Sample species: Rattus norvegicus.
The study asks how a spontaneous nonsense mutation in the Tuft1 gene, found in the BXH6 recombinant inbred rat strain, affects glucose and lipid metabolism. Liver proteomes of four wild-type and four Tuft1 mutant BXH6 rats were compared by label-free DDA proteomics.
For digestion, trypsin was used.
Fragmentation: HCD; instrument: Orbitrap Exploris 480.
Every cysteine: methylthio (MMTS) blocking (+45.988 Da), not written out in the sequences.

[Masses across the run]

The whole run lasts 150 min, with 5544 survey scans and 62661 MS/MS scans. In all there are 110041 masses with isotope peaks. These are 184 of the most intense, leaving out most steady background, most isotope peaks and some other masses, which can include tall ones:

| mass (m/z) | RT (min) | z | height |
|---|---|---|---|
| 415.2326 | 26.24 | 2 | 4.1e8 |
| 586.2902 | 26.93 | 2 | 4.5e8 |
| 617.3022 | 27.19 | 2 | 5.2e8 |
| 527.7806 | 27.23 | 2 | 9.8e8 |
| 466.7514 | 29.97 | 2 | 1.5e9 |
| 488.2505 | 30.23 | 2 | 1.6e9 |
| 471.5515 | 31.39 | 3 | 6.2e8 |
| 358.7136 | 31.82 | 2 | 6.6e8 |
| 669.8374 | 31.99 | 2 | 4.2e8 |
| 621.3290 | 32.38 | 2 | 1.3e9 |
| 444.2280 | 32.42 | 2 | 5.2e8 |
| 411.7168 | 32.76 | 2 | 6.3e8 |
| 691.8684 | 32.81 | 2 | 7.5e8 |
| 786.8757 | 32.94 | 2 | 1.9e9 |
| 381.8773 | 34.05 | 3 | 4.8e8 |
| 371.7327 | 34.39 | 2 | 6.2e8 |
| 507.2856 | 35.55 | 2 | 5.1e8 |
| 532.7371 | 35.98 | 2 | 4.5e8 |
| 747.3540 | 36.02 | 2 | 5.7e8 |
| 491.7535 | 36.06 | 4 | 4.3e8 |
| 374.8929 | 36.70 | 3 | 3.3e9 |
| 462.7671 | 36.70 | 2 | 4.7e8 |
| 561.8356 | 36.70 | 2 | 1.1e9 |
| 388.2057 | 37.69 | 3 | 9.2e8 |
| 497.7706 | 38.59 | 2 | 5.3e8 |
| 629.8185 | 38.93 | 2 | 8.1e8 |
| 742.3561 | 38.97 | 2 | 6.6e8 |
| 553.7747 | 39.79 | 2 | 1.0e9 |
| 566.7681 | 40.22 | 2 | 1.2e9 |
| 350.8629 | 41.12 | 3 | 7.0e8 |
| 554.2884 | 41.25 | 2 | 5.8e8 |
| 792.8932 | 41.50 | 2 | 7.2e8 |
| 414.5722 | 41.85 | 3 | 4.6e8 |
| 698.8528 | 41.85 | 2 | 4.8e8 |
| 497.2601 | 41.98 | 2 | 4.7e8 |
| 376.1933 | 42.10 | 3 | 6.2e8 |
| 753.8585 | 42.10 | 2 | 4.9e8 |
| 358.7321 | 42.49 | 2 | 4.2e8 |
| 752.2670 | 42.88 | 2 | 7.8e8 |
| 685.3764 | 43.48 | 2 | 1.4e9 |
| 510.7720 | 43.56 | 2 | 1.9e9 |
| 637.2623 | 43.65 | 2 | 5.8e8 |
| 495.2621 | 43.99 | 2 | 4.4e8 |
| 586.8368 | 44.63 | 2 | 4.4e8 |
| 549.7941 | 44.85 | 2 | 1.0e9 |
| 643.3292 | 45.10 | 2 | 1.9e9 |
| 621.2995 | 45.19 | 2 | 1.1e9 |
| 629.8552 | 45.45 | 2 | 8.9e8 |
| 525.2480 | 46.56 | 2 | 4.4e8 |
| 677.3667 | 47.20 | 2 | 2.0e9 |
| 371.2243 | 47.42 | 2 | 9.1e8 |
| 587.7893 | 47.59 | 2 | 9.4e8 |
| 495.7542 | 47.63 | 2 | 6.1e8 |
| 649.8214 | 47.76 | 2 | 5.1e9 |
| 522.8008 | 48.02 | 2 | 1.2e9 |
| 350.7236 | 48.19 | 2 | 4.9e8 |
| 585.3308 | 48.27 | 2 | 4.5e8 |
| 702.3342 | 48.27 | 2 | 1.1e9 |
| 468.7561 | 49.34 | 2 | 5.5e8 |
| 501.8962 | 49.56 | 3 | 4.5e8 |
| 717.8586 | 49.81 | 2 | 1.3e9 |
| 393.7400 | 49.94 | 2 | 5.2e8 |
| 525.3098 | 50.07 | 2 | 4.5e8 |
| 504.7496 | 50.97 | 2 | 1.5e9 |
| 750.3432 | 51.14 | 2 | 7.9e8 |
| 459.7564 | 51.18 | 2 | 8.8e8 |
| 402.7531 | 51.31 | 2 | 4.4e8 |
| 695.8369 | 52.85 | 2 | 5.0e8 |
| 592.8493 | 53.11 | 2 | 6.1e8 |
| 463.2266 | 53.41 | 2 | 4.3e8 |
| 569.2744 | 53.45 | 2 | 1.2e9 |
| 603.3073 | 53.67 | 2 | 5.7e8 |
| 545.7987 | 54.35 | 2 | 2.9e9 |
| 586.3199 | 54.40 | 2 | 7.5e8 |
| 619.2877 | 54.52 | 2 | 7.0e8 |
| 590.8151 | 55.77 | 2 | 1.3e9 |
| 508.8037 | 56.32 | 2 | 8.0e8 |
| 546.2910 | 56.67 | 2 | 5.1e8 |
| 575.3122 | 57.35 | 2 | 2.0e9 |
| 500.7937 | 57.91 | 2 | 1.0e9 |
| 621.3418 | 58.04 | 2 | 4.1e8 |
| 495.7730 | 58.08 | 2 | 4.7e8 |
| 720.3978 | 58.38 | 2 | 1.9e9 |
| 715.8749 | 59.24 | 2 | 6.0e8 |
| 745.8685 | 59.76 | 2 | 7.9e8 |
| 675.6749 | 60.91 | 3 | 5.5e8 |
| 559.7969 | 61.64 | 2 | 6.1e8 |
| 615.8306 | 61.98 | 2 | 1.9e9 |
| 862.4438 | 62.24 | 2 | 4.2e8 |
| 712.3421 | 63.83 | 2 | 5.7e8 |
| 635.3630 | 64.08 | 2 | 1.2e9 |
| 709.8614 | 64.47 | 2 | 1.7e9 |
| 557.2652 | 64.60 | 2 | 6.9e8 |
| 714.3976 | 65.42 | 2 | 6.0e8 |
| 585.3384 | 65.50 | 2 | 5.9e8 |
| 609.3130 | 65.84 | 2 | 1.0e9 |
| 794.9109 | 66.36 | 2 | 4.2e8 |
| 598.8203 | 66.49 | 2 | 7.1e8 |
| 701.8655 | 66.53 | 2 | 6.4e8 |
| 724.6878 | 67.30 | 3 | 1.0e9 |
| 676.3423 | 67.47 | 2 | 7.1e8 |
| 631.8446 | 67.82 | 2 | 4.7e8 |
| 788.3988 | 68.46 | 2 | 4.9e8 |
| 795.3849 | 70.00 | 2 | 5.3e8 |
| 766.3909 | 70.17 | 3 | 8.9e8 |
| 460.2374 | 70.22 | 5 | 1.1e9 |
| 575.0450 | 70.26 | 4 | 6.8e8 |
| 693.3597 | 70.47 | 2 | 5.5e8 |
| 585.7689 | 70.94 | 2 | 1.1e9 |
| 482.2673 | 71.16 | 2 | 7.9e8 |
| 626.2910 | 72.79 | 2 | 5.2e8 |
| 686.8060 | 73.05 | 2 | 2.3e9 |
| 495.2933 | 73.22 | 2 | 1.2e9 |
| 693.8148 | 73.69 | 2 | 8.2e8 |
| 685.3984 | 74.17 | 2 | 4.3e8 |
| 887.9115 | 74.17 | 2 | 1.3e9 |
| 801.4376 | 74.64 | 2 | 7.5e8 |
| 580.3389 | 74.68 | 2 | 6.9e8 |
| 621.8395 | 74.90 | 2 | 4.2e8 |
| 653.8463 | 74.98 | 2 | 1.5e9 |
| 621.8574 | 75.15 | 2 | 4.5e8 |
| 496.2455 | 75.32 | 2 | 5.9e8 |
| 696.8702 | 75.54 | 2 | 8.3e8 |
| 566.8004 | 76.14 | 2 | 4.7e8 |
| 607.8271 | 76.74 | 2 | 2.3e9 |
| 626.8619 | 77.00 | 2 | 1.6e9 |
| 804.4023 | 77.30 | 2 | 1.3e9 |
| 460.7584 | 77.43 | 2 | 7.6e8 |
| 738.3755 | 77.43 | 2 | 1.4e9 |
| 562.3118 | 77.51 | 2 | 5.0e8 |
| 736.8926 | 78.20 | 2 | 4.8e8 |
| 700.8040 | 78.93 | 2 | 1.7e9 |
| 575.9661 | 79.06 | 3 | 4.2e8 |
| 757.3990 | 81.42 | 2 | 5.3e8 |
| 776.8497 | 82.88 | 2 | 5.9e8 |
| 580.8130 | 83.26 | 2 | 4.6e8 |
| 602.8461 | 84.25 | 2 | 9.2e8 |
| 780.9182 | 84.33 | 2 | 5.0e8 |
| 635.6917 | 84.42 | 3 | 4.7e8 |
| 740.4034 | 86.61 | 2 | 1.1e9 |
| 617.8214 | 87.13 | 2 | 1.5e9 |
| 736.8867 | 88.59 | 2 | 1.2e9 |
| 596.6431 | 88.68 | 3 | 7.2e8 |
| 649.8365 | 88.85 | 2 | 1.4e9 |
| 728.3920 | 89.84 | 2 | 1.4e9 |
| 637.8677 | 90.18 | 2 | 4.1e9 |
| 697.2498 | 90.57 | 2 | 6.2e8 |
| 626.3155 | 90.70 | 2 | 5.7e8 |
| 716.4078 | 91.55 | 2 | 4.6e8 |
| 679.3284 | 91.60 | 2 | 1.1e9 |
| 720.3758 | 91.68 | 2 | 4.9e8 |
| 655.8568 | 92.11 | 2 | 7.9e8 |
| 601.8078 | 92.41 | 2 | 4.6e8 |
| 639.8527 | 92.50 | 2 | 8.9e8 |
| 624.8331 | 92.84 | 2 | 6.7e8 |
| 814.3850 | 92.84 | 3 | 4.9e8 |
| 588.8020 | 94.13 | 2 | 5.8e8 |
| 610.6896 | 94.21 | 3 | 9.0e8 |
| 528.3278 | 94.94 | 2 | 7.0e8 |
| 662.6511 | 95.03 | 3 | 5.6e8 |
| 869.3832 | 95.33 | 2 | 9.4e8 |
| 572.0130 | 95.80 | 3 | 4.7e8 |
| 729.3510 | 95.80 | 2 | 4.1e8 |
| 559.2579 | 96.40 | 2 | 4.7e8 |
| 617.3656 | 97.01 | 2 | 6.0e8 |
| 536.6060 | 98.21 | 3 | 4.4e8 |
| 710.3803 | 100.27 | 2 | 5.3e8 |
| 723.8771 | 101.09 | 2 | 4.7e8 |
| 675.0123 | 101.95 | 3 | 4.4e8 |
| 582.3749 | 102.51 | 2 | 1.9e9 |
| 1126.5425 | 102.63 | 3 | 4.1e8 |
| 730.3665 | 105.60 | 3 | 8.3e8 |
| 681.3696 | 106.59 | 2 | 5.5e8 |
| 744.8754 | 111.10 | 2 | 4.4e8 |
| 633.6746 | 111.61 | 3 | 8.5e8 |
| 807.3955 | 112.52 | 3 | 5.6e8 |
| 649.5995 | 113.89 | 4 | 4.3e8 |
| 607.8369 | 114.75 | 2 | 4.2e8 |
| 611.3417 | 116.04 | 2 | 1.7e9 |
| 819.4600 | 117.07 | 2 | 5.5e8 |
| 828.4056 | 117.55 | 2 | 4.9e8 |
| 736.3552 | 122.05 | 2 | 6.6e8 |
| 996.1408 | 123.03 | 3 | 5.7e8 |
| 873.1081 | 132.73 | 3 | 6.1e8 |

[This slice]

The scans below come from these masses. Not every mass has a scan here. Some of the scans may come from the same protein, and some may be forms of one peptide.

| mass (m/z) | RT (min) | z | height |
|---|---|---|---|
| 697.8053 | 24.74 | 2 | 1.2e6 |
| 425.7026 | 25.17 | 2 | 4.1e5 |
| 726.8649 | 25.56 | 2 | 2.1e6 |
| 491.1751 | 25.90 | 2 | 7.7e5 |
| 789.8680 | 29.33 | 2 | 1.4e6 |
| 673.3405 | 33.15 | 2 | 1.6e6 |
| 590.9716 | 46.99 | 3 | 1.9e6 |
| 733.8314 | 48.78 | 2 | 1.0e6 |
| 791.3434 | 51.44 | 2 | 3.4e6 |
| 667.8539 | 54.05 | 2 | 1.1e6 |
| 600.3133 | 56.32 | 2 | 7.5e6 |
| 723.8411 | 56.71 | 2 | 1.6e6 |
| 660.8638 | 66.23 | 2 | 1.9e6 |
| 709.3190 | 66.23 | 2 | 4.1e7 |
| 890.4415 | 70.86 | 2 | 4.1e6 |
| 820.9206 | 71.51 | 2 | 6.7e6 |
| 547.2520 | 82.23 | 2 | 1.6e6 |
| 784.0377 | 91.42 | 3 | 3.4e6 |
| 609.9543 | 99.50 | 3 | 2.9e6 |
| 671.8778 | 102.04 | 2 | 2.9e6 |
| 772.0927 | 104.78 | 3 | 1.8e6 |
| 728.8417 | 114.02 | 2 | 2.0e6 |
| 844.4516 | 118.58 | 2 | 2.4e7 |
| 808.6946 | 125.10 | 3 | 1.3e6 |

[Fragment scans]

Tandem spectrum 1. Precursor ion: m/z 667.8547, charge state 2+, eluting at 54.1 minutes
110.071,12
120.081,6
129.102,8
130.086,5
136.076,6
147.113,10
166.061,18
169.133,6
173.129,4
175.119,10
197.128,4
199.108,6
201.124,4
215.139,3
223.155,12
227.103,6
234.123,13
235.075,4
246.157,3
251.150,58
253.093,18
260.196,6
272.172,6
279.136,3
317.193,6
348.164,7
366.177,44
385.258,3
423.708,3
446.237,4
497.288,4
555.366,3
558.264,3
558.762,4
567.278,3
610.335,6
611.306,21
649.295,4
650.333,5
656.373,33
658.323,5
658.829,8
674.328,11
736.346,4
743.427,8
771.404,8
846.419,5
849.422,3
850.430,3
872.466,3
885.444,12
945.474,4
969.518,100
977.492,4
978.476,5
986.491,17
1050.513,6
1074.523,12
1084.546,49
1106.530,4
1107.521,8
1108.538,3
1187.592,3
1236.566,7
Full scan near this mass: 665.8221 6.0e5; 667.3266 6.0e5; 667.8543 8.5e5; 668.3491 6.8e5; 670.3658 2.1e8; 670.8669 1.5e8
Annotation:
110.071,imm. H
175.119,y1+
199.108,internal PE-CO
223.155,a2+
227.103,internal PE
251.150,b2+
253.093,internal HD
272.172,y2+
348.164,b3-H2O+
366.177,b3+
385.258,y3+
555.366,y5+
611.306,y11++
649.295,b6+
743.427,y7+
872.466,y8+
969.518,y9+
1084.546,y10+
Proposed peptide: LHDPEGMGIIPR
Probability: 90%
Also possible: none

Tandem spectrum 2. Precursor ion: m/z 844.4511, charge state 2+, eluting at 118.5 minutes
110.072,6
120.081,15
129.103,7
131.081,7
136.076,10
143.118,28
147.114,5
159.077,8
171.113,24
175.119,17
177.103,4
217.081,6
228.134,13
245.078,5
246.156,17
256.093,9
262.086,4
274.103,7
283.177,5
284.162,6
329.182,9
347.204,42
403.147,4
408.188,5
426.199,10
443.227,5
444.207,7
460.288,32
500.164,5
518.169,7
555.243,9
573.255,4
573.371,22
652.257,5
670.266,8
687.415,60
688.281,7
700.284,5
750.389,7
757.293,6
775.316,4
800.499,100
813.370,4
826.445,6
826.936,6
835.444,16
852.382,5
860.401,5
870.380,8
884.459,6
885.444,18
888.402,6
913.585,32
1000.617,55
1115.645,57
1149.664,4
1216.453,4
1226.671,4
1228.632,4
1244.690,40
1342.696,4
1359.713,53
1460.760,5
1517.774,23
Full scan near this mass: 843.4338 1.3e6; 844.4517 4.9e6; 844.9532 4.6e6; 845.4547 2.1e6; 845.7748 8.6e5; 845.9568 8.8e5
Annotation:
131.081,internal GT-CO
143.118,a2+
159.077,internal GT
171.113,b2+
175.119,y1+
217.081,internal TD
228.134,b3+
245.078,internal DE
246.156,y2+
256.093,internal GTD-H2O
274.103,internal GTD
329.182,b4+
347.204,y3+
403.147,internal GTDE
426.199,b5-H2O+
444.207,b5+
460.288,y4+
555.243,b6-H2O+
573.255,b6+
573.371,y5+
670.266,b7-H2O+
687.415,y6+
688.281,b7+
750.389,y14-H2O++
757.293,b8-H2O+
775.316,b8+
800.499,y7+
835.444,precursor-H2O++
860.401,a9+
870.380,b9-H2O+
888.402,b9+
913.585,y8+
1000.617,y9+
1115.645,y10+
1226.671,y11-H2O+
1244.690,y11+
1342.696,y12-NH3+
1359.713,y12+
1460.760,y13+
1517.774,y14+
Proposed peptide: GLGTDEDSILNLLTAR
Probability: 99%
Also possible: none

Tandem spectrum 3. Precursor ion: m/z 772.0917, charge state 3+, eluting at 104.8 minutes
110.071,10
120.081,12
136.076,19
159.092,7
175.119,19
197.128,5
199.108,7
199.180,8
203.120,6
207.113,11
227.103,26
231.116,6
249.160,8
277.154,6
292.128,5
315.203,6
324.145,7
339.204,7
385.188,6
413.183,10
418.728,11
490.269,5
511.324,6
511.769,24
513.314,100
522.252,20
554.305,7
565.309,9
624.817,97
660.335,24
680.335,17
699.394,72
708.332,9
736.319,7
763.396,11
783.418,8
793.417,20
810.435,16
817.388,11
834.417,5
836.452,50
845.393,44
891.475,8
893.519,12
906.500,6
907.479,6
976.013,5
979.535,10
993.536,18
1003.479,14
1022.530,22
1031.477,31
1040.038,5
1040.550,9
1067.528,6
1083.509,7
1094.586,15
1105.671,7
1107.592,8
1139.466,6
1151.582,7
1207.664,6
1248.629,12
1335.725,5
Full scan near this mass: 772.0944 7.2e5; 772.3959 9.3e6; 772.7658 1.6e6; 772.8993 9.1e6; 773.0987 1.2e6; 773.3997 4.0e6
Annotation:
110.071,imm. H
136.076,imm. Y
175.119,y1+
249.160,a2+
277.154,b2+
490.269,b8++
554.305,b9++
565.309,y4+
680.335,y5+
783.418,b6+
793.417,y6+
906.500,y7+
979.535,b8+
993.536,y8+
1094.586,y9+
1107.592,b9+
1207.664,y10+
1335.725,y11+
Proposed peptide: YLLQHQPVQLTSLLDQYVR
Probability: 99%
Also possible: none

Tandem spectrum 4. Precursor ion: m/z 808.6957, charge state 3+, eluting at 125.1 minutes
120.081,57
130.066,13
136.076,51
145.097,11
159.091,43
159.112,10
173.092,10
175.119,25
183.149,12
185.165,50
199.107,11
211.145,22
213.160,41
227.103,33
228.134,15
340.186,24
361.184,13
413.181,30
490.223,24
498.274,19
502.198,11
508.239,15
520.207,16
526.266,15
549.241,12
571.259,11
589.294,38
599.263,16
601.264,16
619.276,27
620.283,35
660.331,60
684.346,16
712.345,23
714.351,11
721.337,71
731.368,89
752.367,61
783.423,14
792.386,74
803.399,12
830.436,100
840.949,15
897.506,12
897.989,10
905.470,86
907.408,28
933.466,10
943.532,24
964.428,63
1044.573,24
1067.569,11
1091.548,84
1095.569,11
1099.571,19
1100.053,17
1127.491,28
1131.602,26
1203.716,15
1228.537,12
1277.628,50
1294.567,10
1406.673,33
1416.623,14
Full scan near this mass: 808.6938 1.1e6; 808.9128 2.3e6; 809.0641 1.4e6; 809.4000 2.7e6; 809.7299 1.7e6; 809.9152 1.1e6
Annotation:
136.076,imm. Y
159.091,imm. W
175.119,y1+
185.165,a2+
213.160,b2+
549.241,y4+
620.283,y5+
721.337,y6+
907.408,y7+
964.428,y8+
1127.491,y9+
1228.537,y10+
1416.623,y12+
Proposed peptide: LVTSPCCIVTSTYGWTANMER
Probability: 99%
Also possible: none

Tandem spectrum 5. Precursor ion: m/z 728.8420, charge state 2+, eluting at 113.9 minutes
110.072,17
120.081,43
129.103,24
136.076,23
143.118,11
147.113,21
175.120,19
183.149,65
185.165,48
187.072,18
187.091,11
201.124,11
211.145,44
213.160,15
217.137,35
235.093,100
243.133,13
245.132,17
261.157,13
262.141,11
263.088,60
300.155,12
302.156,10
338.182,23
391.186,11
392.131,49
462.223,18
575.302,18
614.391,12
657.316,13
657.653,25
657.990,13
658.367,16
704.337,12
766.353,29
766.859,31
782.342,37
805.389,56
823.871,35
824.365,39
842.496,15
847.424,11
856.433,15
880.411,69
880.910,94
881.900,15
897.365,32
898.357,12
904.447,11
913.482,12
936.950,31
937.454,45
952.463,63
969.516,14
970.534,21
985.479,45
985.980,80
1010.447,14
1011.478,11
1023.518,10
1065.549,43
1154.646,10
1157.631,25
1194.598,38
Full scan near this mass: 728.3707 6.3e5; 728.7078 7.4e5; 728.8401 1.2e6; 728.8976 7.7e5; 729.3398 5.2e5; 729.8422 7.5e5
Annotation:
120.081,imm. F
129.103,y1-H2O+
147.113,y1+
235.093,a2+
262.141,y2+
263.088,b2+
391.186,y3+
392.131,b3+
462.223,y4+
575.302,y5+
704.337,y6+
805.389,y7+
952.463,y8+
1065.549,y9+
1194.598,y10+
Proposed peptide: CLELFTELAEDK
Probability: 99%
Also possible: none

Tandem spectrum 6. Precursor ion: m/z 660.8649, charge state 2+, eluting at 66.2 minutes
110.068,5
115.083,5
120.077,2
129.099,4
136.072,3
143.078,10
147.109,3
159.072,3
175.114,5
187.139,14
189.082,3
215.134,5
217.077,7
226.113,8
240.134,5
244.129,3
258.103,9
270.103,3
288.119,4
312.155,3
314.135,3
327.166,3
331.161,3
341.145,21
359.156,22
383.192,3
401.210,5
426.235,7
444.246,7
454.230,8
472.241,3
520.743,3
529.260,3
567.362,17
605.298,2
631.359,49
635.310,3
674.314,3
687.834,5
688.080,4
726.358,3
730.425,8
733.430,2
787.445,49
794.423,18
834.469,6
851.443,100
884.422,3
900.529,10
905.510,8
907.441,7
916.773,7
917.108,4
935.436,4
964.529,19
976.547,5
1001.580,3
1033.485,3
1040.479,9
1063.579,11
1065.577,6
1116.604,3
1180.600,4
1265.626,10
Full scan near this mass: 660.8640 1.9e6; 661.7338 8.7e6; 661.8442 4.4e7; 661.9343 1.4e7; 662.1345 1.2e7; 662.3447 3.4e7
Annotation:
240.134,b3-H2O+
327.166,b4-H2O+
733.430,y6+
834.469,y7+
905.510,y8+
976.547,y9+
1063.579,y10+
Proposed peptide: ASVSAATSTWLVK
Probability: 90%
Also possible: none
Probable co-eluting peptide: AADTIGYPVM(ox)IR, 2+, precursor 661.84. Ions: b4+ 359.156, b5+ 472.241, b6+ 529.260, y5+ 631.359, y6+ 794.423, y7+ 851.443, y8+ 964.529, y9+ 1065.577, y10+ 1180.600

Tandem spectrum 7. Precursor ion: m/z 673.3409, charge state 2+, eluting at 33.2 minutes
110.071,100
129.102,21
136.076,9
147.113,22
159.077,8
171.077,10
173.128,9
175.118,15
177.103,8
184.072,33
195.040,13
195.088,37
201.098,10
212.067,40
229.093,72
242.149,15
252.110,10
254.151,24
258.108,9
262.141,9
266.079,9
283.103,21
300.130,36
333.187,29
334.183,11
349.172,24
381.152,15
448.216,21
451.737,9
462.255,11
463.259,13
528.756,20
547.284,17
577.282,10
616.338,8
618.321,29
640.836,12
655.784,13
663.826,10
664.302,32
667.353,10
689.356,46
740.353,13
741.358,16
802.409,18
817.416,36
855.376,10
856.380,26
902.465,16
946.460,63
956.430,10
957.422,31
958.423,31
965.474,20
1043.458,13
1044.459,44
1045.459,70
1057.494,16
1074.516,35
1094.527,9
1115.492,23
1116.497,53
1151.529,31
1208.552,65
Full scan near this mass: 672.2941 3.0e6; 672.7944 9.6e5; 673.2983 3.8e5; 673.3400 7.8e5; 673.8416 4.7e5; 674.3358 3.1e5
Annotation:
159.077,b2+
175.118,y1+
242.149,internal AAV
254.151,b3-H2O+
333.187,y3+
448.216,y4+
528.756,y10-H2O++
547.284,y5+
618.321,y6+
689.356,y7+
817.416,y8+
946.460,y9+
1057.494,y10-NH3+
1074.516,y10+
Proposed peptide: ASIQEQAAVDGTR
Probability: 99%
Also possible: none
Probable co-eluting peptide: NNASTDYDLSDK, 2+, precursor 671.79. Ions: y1+ 147.113, b2+ 229.093, y2+ 262.141, b3+ 300.130, y3+ 349.172, y4+ 462.255, y5+ 577.282, y7+ 855.376, y9+ 1043.458

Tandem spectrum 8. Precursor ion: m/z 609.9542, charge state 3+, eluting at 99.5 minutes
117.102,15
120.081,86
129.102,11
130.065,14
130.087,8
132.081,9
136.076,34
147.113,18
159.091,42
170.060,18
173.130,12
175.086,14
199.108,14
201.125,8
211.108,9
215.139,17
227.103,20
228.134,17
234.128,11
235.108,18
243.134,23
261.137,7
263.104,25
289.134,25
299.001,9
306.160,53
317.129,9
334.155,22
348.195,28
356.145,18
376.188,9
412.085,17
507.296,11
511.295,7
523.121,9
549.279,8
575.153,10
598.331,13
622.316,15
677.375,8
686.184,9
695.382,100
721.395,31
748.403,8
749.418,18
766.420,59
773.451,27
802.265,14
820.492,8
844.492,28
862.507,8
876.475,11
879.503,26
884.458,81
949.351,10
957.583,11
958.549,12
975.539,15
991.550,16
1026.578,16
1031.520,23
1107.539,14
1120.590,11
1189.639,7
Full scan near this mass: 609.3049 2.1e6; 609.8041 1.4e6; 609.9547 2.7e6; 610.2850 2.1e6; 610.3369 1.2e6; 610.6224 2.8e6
Annotation:
120.081,imm. F
129.102,y1-H2O+
130.087,y1-NH3+
136.076,imm. Y
147.113,y1+
211.108,b2-NH3+
228.134,b2+
348.195,y7++
412.085,internal CCL
511.295,y5+
549.279,internal PSGHGL
598.331,y6+
677.375,y7-H2O+
695.382,y7+
748.403,y8-H2O+
766.420,y8+
879.503,y9+
949.351,b7+
1026.578,y10+
1189.639,y11+
Proposed peptide: VQCCLYFIAPSGHGLK
Probability: 99%
Also possible: none

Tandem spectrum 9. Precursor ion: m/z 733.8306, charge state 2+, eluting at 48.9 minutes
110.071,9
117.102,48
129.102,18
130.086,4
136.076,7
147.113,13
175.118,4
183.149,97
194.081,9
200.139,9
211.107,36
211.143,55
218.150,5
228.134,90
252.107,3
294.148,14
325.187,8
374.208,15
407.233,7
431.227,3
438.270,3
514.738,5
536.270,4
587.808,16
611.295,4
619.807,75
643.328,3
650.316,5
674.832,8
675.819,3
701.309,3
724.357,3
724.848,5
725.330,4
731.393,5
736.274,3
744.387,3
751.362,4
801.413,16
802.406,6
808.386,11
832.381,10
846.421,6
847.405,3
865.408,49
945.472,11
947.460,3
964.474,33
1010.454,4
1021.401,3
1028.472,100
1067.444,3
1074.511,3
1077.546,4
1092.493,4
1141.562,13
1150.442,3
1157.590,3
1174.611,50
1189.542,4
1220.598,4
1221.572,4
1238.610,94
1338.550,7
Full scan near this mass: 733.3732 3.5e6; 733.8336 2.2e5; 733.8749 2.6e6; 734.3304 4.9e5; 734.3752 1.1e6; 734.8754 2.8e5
Annotation:
129.102,y1-H2O+
130.086,y1-NH3+
147.113,y1+
200.139,y2-H2O+
218.150,y2+
731.393,y7+
736.274,b6+
846.421,y8+
945.472,y9+
1021.401,b9+
1074.511,y10+
1150.442,b10+
1189.542,y11+
1338.550,y12+
Proposed peptide: KCDEVDGIDEVAK
Probability: 90%
Also possible: none
Probable co-eluting peptide: VQPIYGGTNEIM(ox)K, 2+, precursor 733.37. Ions: b2+ 228.134, y2+ 294.148, b3+ 325.187, y3+ 407.233, b4+ 438.270, y4+ 536.270, y5+ 650.316, y6+ 751.362, y7+ 808.386, y8+ 865.408, y9+ 1028.472, y10+ 1141.562, y11+ 1238.610

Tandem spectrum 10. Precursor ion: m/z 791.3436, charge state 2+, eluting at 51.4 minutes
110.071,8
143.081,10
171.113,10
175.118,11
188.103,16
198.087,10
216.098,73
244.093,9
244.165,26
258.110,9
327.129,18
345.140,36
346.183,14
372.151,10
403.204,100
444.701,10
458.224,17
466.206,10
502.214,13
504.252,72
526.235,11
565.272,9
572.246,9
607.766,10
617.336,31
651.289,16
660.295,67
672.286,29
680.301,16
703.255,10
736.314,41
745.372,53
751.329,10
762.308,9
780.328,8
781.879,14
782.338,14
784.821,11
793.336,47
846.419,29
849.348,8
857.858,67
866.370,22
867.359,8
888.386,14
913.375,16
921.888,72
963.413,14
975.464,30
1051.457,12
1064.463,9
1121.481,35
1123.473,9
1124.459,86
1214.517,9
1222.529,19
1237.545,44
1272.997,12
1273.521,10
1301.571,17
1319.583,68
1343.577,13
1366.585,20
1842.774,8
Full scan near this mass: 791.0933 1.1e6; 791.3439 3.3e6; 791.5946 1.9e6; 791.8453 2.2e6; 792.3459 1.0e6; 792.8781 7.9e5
Annotation:
188.103,a2+
198.087,b2-H2O+
216.098,b2+
244.165,y2+
327.129,b3-H2O+
345.140,b3+
458.224,b4+
502.214,internal PTTSD
745.372,y7+
782.338,precursor-H2O++
846.419,y8+
975.464,y9+
1124.459,y10+
1237.545,y11+
1366.585,y12+
Proposed peptide: NTELCETPTTSDPK
Probability: 99%
Also possible: none

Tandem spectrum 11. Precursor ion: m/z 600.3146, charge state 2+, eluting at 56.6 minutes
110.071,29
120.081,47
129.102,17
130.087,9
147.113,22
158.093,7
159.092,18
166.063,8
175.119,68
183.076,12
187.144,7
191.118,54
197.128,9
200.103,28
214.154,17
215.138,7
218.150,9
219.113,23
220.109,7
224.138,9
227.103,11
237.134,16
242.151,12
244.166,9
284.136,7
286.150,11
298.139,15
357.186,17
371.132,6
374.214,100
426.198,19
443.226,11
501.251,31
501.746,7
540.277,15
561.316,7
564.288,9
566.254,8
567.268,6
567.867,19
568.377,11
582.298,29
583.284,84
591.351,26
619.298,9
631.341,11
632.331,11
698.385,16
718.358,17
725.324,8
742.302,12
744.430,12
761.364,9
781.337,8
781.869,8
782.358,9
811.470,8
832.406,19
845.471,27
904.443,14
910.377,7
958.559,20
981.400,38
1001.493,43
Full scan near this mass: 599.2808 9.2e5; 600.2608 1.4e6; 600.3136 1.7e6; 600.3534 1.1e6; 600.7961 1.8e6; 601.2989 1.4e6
Annotation:
110.071,imm. H
129.102,y1-H2O+
130.087,y1-NH3+
147.113,y1+
159.092,imm. W
218.150,y2+
371.132,b3-H2O+
561.316,y5+
698.385,y6+
811.470,y7+
Proposed peptide: DSWIHITEAK
Probability: 90%
Also possible: none

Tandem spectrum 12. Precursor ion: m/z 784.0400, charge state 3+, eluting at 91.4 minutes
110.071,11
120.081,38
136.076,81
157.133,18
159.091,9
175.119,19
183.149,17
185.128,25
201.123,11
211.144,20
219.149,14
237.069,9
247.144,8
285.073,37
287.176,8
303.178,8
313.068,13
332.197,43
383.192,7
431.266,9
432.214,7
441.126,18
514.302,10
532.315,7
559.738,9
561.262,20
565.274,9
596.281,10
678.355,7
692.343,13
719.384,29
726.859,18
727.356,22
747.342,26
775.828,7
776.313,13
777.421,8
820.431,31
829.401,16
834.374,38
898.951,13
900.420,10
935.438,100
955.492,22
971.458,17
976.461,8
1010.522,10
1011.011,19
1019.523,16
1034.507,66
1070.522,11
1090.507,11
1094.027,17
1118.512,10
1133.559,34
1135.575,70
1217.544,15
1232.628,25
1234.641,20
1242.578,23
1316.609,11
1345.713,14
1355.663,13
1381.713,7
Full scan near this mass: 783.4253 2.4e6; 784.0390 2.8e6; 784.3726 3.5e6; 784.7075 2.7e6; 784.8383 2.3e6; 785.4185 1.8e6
Annotation:
110.071,imm. H
136.076,imm. Y
159.091,imm. W
175.119,y1+
201.123,internal VT
285.073,a2+
303.178,y2+
313.068,b2+
441.126,b3+
559.738,b9++
561.262,y4+
747.342,y5+
834.374,y6+
898.951,y15++
955.492,y16++
1010.522,y17-H2O++
1011.011,y17-NH3++
1019.523,y17++
1094.027,y18++
1133.559,y9+
1217.544,b10+
1232.628,y10+
1316.609,b11+
1345.713,y11+
Proposed peptide: YCQLENAHLVVVTSWEEQR
Probability: 99%
Also possible: none
Probable co-eluting peptide: LPIGDVATQYFADR, 2+, precursor 783.40. Ions: b2+ 211.144, y7+ 900.420, y8+ 971.458, y9+ 1070.522, y11+ 1242.578, y12+ 1355.663

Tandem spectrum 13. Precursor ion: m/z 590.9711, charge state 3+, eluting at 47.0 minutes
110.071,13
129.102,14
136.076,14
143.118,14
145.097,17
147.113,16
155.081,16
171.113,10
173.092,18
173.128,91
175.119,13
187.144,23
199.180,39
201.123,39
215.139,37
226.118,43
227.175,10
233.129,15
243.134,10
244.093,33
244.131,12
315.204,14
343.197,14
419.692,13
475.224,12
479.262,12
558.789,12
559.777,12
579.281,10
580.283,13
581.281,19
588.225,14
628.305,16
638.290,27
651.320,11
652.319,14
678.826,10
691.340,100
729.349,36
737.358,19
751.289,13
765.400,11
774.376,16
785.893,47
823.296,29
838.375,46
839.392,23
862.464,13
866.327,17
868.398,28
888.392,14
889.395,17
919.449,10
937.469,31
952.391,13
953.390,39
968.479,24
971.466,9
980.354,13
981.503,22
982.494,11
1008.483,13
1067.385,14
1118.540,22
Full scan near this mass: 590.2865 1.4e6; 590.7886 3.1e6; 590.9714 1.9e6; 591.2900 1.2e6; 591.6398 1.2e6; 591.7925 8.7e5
Annotation:
110.071,imm. H
136.076,imm. Y
173.128,a2+
175.119,y1+
201.123,b2+
475.224,y4+
559.777,y9++
628.305,y10++
638.290,y5+
678.826,y11++
729.349,y12++
737.358,y6+
785.893,y13++
868.398,y7+
1118.540,y9+
Proposed peptide: SLITTHHLMVYGNER
Probability: 99%
Also possible: none

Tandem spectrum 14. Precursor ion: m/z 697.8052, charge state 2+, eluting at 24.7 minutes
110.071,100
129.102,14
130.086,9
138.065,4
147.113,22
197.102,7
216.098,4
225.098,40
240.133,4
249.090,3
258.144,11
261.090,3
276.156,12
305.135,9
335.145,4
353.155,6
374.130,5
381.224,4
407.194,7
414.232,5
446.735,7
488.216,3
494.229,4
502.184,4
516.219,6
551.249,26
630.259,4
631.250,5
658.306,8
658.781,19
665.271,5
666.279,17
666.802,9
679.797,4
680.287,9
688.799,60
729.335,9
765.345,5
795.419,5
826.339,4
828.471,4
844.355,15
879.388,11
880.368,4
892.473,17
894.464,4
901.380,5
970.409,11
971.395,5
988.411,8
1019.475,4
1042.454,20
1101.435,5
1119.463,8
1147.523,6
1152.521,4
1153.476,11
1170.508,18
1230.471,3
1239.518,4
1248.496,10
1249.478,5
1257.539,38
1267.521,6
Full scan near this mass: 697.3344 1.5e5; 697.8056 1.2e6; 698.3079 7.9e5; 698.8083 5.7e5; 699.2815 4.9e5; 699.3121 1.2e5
Annotation:
110.071,imm. H
129.102,y1-H2O+
130.086,y1-NH3+
147.113,y1+
197.102,a2+
216.098,internal SQ
225.098,b2+
258.144,y2-H2O+
261.090,internal ME
276.156,y2+
335.145,b3-H2O+
353.155,b3+
407.194,y3+
494.229,y4+
516.219,b4+
551.249,y5+
630.259,b5+
666.279,y6+
688.799,precursor-H2O++
729.335,b6+
765.345,y7+
826.339,b7-H2O+
844.355,b7+
879.388,y8+
901.380,b8+
970.409,b9-H2O+
971.395,b9-NH3+
988.411,b9+
1042.454,y9+
1101.435,b10-H2O+
1119.463,b10+
1153.476,y10-NH3+
1170.508,y10+
1230.471,b11-H2O+
1239.518,y11-H2O+
1248.496,b11+
1257.539,y11+
Proposed peptide: HSQYNVDGSMEK
Probability: 99%
Also possible: none

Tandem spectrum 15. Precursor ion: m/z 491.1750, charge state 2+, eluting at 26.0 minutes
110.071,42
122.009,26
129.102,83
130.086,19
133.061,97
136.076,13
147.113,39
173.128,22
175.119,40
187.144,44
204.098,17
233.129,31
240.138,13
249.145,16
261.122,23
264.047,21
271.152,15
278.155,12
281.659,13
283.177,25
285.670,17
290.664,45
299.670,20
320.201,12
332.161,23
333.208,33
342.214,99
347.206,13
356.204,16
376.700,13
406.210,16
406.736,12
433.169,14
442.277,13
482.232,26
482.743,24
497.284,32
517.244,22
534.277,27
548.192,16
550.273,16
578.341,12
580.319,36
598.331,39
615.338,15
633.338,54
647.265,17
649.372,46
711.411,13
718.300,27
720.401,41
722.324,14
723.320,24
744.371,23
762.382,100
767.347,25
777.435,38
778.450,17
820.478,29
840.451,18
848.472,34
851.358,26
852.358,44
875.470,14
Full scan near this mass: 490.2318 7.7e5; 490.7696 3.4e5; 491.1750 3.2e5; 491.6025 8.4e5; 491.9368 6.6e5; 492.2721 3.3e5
Annotation:
110.071,imm. H
122.009,a1+
129.102,y1-H2O+
130.086,y1-NH3+
147.113,y1+
264.047,b2+
433.169,y3+
548.192,y4+
647.265,y5+
718.300,y6+
Proposed peptide: CNAVDHCK
Probability: 90%
Also possible: none

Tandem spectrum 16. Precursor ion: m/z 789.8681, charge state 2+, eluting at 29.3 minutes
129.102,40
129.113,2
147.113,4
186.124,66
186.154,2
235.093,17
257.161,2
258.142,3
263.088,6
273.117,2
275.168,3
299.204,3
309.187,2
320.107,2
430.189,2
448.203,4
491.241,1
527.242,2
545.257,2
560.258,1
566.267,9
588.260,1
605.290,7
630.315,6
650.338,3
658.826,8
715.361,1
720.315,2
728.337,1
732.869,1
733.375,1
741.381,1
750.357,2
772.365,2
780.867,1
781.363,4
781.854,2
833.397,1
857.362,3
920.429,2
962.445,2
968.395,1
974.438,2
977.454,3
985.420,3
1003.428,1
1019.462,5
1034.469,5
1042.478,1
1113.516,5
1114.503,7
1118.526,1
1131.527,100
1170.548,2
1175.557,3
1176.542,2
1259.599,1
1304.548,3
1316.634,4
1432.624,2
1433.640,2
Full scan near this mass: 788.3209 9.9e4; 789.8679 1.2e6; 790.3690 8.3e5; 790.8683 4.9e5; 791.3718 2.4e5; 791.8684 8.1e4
Annotation:
129.102,y1-H2O+
147.113,y1+
186.124,internal GK
235.093,a2+
257.161,y2-H2O+
258.142,y2-NH3+
263.088,b2+
275.168,y2+
299.204,internal IGK
320.107,b3+
430.189,b4-H2O+
448.203,b4+
491.241,y4+
527.242,b5-H2O+
545.257,b5+
566.267,y11++
588.260,b12++
605.290,y5+
630.315,y12++
658.826,y13++
715.361,y14++
720.315,y6+
780.867,precursor-H2O++
781.363,precursor-NH3++
833.397,y7+
920.429,y8+
974.438,b10+
977.454,y9+
1034.469,y10+
1113.516,y11-H2O+
1114.503,y11-NH3+
1131.527,y11+
1259.599,y12+
1304.548,b13+
1316.634,y13+
1432.624,b14+
Proposed peptide: CIGKPGGSLDNSEQK
Probability: 99%
Also possible: none

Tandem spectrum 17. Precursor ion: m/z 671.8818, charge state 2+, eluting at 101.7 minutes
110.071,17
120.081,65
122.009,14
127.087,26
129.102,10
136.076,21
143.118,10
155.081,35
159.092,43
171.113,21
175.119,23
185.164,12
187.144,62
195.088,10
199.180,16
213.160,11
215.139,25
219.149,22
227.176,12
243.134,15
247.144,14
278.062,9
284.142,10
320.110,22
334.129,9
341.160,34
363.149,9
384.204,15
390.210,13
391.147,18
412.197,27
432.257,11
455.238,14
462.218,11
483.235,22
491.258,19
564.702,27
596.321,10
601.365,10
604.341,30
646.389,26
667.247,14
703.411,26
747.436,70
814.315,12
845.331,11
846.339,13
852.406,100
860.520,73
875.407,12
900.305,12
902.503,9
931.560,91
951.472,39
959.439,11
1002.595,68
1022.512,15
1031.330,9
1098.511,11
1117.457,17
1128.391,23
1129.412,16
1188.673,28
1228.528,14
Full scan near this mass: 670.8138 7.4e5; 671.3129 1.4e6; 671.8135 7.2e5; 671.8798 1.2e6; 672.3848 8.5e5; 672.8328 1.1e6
Annotation:
127.087,a2+
155.081,b2+
159.092,imm. W
175.119,y1+
341.160,b3+
384.204,a4+
412.197,b4+
432.257,y4+
455.238,a5+
483.235,b5+
596.321,b6+
646.389,y6+
747.436,y7+
860.520,y8+
931.560,y9+
1002.595,y10+
1188.673,y11+
Proposed peptide: GPWAALTTLSGLR
Probability: 99%
Also possible: none
Probable co-eluting peptide: LGCAVCVLTGASR, 2+, precursor 671.31. Ions: b2+ 171.113, b3+ 320.110, y4+ 390.210, b4+ 391.147, y5+ 491.258, y6+ 604.341, y7+ 703.411, y8+ 852.406, y9+ 951.472, y10+ 1022.512, y12+ 1228.528

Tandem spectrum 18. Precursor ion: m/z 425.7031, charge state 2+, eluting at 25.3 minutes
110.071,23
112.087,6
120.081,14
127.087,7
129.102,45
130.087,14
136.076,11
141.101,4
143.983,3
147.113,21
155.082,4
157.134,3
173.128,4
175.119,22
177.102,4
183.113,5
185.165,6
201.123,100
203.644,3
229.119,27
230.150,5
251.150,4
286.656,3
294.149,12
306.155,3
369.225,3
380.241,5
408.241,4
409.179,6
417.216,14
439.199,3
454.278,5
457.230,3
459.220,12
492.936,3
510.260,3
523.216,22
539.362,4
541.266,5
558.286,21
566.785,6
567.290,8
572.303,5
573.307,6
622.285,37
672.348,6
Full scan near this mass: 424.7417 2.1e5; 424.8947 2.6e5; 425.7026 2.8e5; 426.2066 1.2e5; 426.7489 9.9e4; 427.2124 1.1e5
Annotation:
129.102,y1-H2O+
130.087,y1-NH3+
147.113,y1+
201.123,a2+
229.119,b2+
230.150,y2-CH4SO+
294.149,y2+
409.179,y3+
459.220,y4-CH4SO+
523.216,y4+
558.286,y5-CH4SO+
622.285,y5+
Proposed peptide: DLVNDM(ox)K
Probability: 99%
Also possible: none

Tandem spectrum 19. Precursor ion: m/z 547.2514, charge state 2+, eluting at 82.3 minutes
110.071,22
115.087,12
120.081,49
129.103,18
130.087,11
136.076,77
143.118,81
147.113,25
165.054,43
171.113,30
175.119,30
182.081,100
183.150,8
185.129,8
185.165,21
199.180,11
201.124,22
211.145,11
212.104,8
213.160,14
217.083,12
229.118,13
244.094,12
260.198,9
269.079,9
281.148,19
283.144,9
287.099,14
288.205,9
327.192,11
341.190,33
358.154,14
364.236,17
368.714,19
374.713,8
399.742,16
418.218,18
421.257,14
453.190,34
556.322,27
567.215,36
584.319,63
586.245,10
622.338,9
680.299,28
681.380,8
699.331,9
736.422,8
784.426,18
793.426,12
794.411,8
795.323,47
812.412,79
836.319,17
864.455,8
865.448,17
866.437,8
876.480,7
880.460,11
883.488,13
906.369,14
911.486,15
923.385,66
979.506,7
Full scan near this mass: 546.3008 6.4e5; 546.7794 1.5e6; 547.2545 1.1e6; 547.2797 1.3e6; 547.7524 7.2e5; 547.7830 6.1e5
Annotation:
143.118,a2+
171.113,b2+
175.119,y1+
418.218,y3+
453.190,y7-H2O++
567.215,y4+
680.299,y5+
795.323,y6+
923.385,y7+
Proposed peptide: AVQDLCGWR
Probability: 99%
Also possible: none

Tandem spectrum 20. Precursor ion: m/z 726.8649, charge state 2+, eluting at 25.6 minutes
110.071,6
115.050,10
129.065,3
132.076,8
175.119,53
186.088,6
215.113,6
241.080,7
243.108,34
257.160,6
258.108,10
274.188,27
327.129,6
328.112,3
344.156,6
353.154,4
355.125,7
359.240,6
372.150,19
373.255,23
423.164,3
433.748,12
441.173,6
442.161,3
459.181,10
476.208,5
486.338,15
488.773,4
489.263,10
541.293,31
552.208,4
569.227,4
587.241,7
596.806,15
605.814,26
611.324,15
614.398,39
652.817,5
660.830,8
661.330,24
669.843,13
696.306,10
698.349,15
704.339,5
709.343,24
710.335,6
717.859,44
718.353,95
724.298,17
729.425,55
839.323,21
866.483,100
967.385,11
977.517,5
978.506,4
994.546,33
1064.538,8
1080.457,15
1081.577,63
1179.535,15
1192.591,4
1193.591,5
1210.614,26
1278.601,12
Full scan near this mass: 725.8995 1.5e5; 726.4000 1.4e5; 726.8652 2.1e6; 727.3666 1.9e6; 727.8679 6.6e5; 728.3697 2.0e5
Annotation:
110.071,imm. H
115.050,b2+
175.119,y1+
186.088,internal GQ
215.113,a3+
243.108,b3+
257.160,y2-NH3+
258.108,internal QE
274.188,y2+
344.156,a4+
353.154,internal SQH
355.125,b4-NH3+
372.150,b4+
373.255,y3+
433.748,y7++
441.173,b5-H2O+
442.161,b5-NH3+
459.181,b5+
486.338,y4+
488.773,y8-H2O++
489.263,y8-NH3++
541.293,y9++
569.227,b6-H2O+
587.241,b6+
596.806,y10-H2O++
605.814,y10++
614.398,y5+
660.830,y11-H2O++
661.330,y11-NH3++
669.843,y11++
696.306,a7+
698.349,y12++
717.859,precursor-H2O++
718.353,precursor-NH3++
724.298,b7+
729.425,y6+
839.323,b8+
866.483,y7+
967.385,b9+
977.517,y8-NH3+
994.546,y8+
1064.538,y9-NH3+
1080.457,b10+
1081.577,y9+
1179.535,b11+
1192.591,y10-H2O+
1193.591,y10-NH3+
1210.614,y10+
1278.601,b12+
Proposed peptide: GGQESQHDQLVVR
Probability: 99%
Also possible: none

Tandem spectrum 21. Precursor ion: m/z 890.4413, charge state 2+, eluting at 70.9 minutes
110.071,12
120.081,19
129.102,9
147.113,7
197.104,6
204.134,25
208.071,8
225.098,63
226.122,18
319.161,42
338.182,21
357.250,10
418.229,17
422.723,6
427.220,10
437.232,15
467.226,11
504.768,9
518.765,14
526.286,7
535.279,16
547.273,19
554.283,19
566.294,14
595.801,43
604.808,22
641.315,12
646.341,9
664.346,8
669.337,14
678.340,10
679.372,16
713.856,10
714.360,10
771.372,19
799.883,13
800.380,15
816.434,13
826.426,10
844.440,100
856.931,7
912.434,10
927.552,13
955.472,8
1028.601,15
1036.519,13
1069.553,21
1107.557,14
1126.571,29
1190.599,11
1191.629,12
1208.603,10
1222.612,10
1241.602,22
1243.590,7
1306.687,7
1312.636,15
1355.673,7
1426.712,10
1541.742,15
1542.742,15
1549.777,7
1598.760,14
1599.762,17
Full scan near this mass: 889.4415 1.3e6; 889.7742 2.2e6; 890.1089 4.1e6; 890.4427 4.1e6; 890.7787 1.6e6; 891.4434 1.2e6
Annotation:
129.102,y1-H2O+
147.113,y1+
357.250,y3+
927.552,y9+
1028.601,y10+
1306.687,y12+
1549.777,y15+
Proposed peptide: TEGGEDYTGATVIEPLK
Probability: 90%
Also possible: none

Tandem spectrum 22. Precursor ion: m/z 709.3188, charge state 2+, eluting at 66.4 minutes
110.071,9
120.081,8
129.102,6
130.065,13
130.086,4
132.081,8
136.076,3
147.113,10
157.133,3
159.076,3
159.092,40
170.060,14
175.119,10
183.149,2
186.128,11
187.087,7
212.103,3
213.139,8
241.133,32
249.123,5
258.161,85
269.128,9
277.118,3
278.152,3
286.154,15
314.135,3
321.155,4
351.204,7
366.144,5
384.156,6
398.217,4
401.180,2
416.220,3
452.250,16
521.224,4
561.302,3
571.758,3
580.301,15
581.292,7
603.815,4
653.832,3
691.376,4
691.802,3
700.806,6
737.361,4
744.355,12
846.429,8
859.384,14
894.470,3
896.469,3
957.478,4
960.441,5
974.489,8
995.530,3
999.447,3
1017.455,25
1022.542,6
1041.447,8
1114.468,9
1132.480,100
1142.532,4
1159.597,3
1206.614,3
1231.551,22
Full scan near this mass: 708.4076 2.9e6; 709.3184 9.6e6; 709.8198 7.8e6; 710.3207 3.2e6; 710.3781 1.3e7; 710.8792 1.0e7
Annotation:
120.081,imm. F
129.102,y1-H2O+
130.086,y1-NH3+
136.076,imm. Y
147.113,y1+
159.076,internal GT
159.092,imm. W
258.161,a2+
286.154,b2+
351.204,y3+
401.180,b3+
452.250,y4+
581.292,y5+
700.806,precursor-NH3++
744.355,y6+
859.384,y7+
960.441,y8+
999.447,y9-H2O+
1017.455,y9+
1114.468,y10-H2O+
1132.480,y10+
1231.551,y11+
Proposed peptide: WVDGTDYETGFK
Probability: 99%
Also possible: none

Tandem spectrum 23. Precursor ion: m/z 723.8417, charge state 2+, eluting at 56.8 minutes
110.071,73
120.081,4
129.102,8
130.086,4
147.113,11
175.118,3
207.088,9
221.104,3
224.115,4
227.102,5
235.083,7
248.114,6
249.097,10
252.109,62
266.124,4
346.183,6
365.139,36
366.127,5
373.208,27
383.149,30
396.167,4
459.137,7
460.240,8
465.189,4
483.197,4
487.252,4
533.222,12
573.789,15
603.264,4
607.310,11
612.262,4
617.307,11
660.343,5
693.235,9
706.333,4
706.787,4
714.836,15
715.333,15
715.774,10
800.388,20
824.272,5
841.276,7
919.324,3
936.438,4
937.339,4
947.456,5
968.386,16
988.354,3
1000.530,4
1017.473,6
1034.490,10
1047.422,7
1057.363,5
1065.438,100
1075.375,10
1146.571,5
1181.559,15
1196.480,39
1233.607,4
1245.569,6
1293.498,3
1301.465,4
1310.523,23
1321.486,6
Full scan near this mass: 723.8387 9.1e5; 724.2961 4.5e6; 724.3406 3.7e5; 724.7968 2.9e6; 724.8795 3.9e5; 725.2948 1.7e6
Annotation:
110.071,imm. H
120.081,imm. F
175.118,y1+
248.114,b2-H2O+
249.097,b2-NH3+
266.124,b2+
346.183,y3+
396.167,b3-NH3+
483.197,b4-NH3+
487.252,internal FPLE
714.836,precursor-H2O++
715.333,precursor-NH3++
800.388,y7+
947.456,y8+
1017.473,y9-NH3+
1034.490,y9+
1181.559,y10+
Proposed peptide: QHFSFPLEDGNR
Probability: 99%
Also possible: none
Probable co-eluting peptide: HNMPPCDFSPEK, 2+, precursor 724.30. Ions: y1+ 147.113, b2+ 252.109, y3+ 373.208, b3+ 383.149, y4+ 460.240, y5+ 607.310, b7+ 841.276, y8+ 968.386, y9+ 1065.438, b9+ 1075.375, y10+ 1196.480, b11+ 1301.465, y11+ 1310.523

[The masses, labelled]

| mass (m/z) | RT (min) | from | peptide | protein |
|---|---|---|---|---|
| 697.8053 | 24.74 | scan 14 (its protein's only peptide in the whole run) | HSQYNVDGSMEK | Pgam5 (rests on one peptide) |
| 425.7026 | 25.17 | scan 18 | DLVNDM(ox)K | Anxa5 |
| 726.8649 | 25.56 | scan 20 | GGQESQHDQLVVR | Golm1 |
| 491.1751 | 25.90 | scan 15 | CNAVDHCK | Psap |
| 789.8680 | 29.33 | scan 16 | CIGKPGGSLDNSEQK | Timm13 |
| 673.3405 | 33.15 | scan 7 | ASIQEQAAVDGTR | Golm1 |
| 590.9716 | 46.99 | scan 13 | SLITTHHLMVYGNER | Picalm |
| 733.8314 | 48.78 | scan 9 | KCDEVDGIDEVAK | Parp1 |
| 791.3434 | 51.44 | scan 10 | NTELCETPTTSDPK | Ubxn4 |
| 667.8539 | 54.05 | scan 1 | LHDPEGMGIIPR | Kif5b |
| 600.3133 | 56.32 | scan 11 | DSWIHITEAK | Vav2 |
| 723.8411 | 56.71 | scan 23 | QHFSFPLEDGNR | Mybbp1a |
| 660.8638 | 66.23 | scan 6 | ASVSAATSTWLVK | Rusf1 |
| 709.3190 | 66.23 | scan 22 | WVDGTDYETGFK | Asgr1 |
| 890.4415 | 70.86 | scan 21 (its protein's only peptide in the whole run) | TEGGEDYTGATVIEPLK | Pold1 (rests on one peptide) |
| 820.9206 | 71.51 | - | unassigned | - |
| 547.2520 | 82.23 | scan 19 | AVQDLCGWR | Rcc2 |
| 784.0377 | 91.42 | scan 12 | YCQLENAHLVVVTSWEEQR | Asgr1 |
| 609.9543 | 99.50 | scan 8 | VQCCLYFIAPSGHGLK | Septin7 |
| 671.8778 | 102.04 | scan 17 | GPWAALTTLSGLR | Rusf1 |
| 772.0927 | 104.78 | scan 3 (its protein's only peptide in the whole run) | YLLQHQPVQLTSLLDQYVR | Mrpl10 (rests on one peptide) |
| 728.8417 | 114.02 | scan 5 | CLELFTELAEDK | Hsp90aa1 |
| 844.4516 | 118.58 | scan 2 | GLGTDEDSILNLLTAR | Anxa5 |
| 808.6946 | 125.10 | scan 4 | LVTSPCCIVTSTYGWTANMER | Hsp90aa1 |

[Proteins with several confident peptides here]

- Scans 2 and 18: 2 peptides of Annexin A5 (Anxa5, P14668). These scans cover residues 28-43 and 62-68 of its 319 residues.
- Scans 4 and 5: 2 peptides of Heat shock protein HSP 90-alpha (Hsp90aa1, P82995). These scans cover residues 421-432 and 593-613 of its 733 residues.
- Scans 6 and 17: 2 peptides of RUS family member 1 (Rusf1, Q499P8). These scans cover residues 60-72 and 124-136 of its 466 residues.
- Scans 7 and 20: 2 peptides of Golgi membrane protein 1 (Golm1, A0ABK0M4C4). These scans cover residues 338-350 and 386-398 of its 559 residues.
- Scans 12 and 22: 2 peptides of Asialoglycoprotein receptor 1 (Asgr1, P02706). These scans cover residues 180-198 and 222-233 of its 284 residues.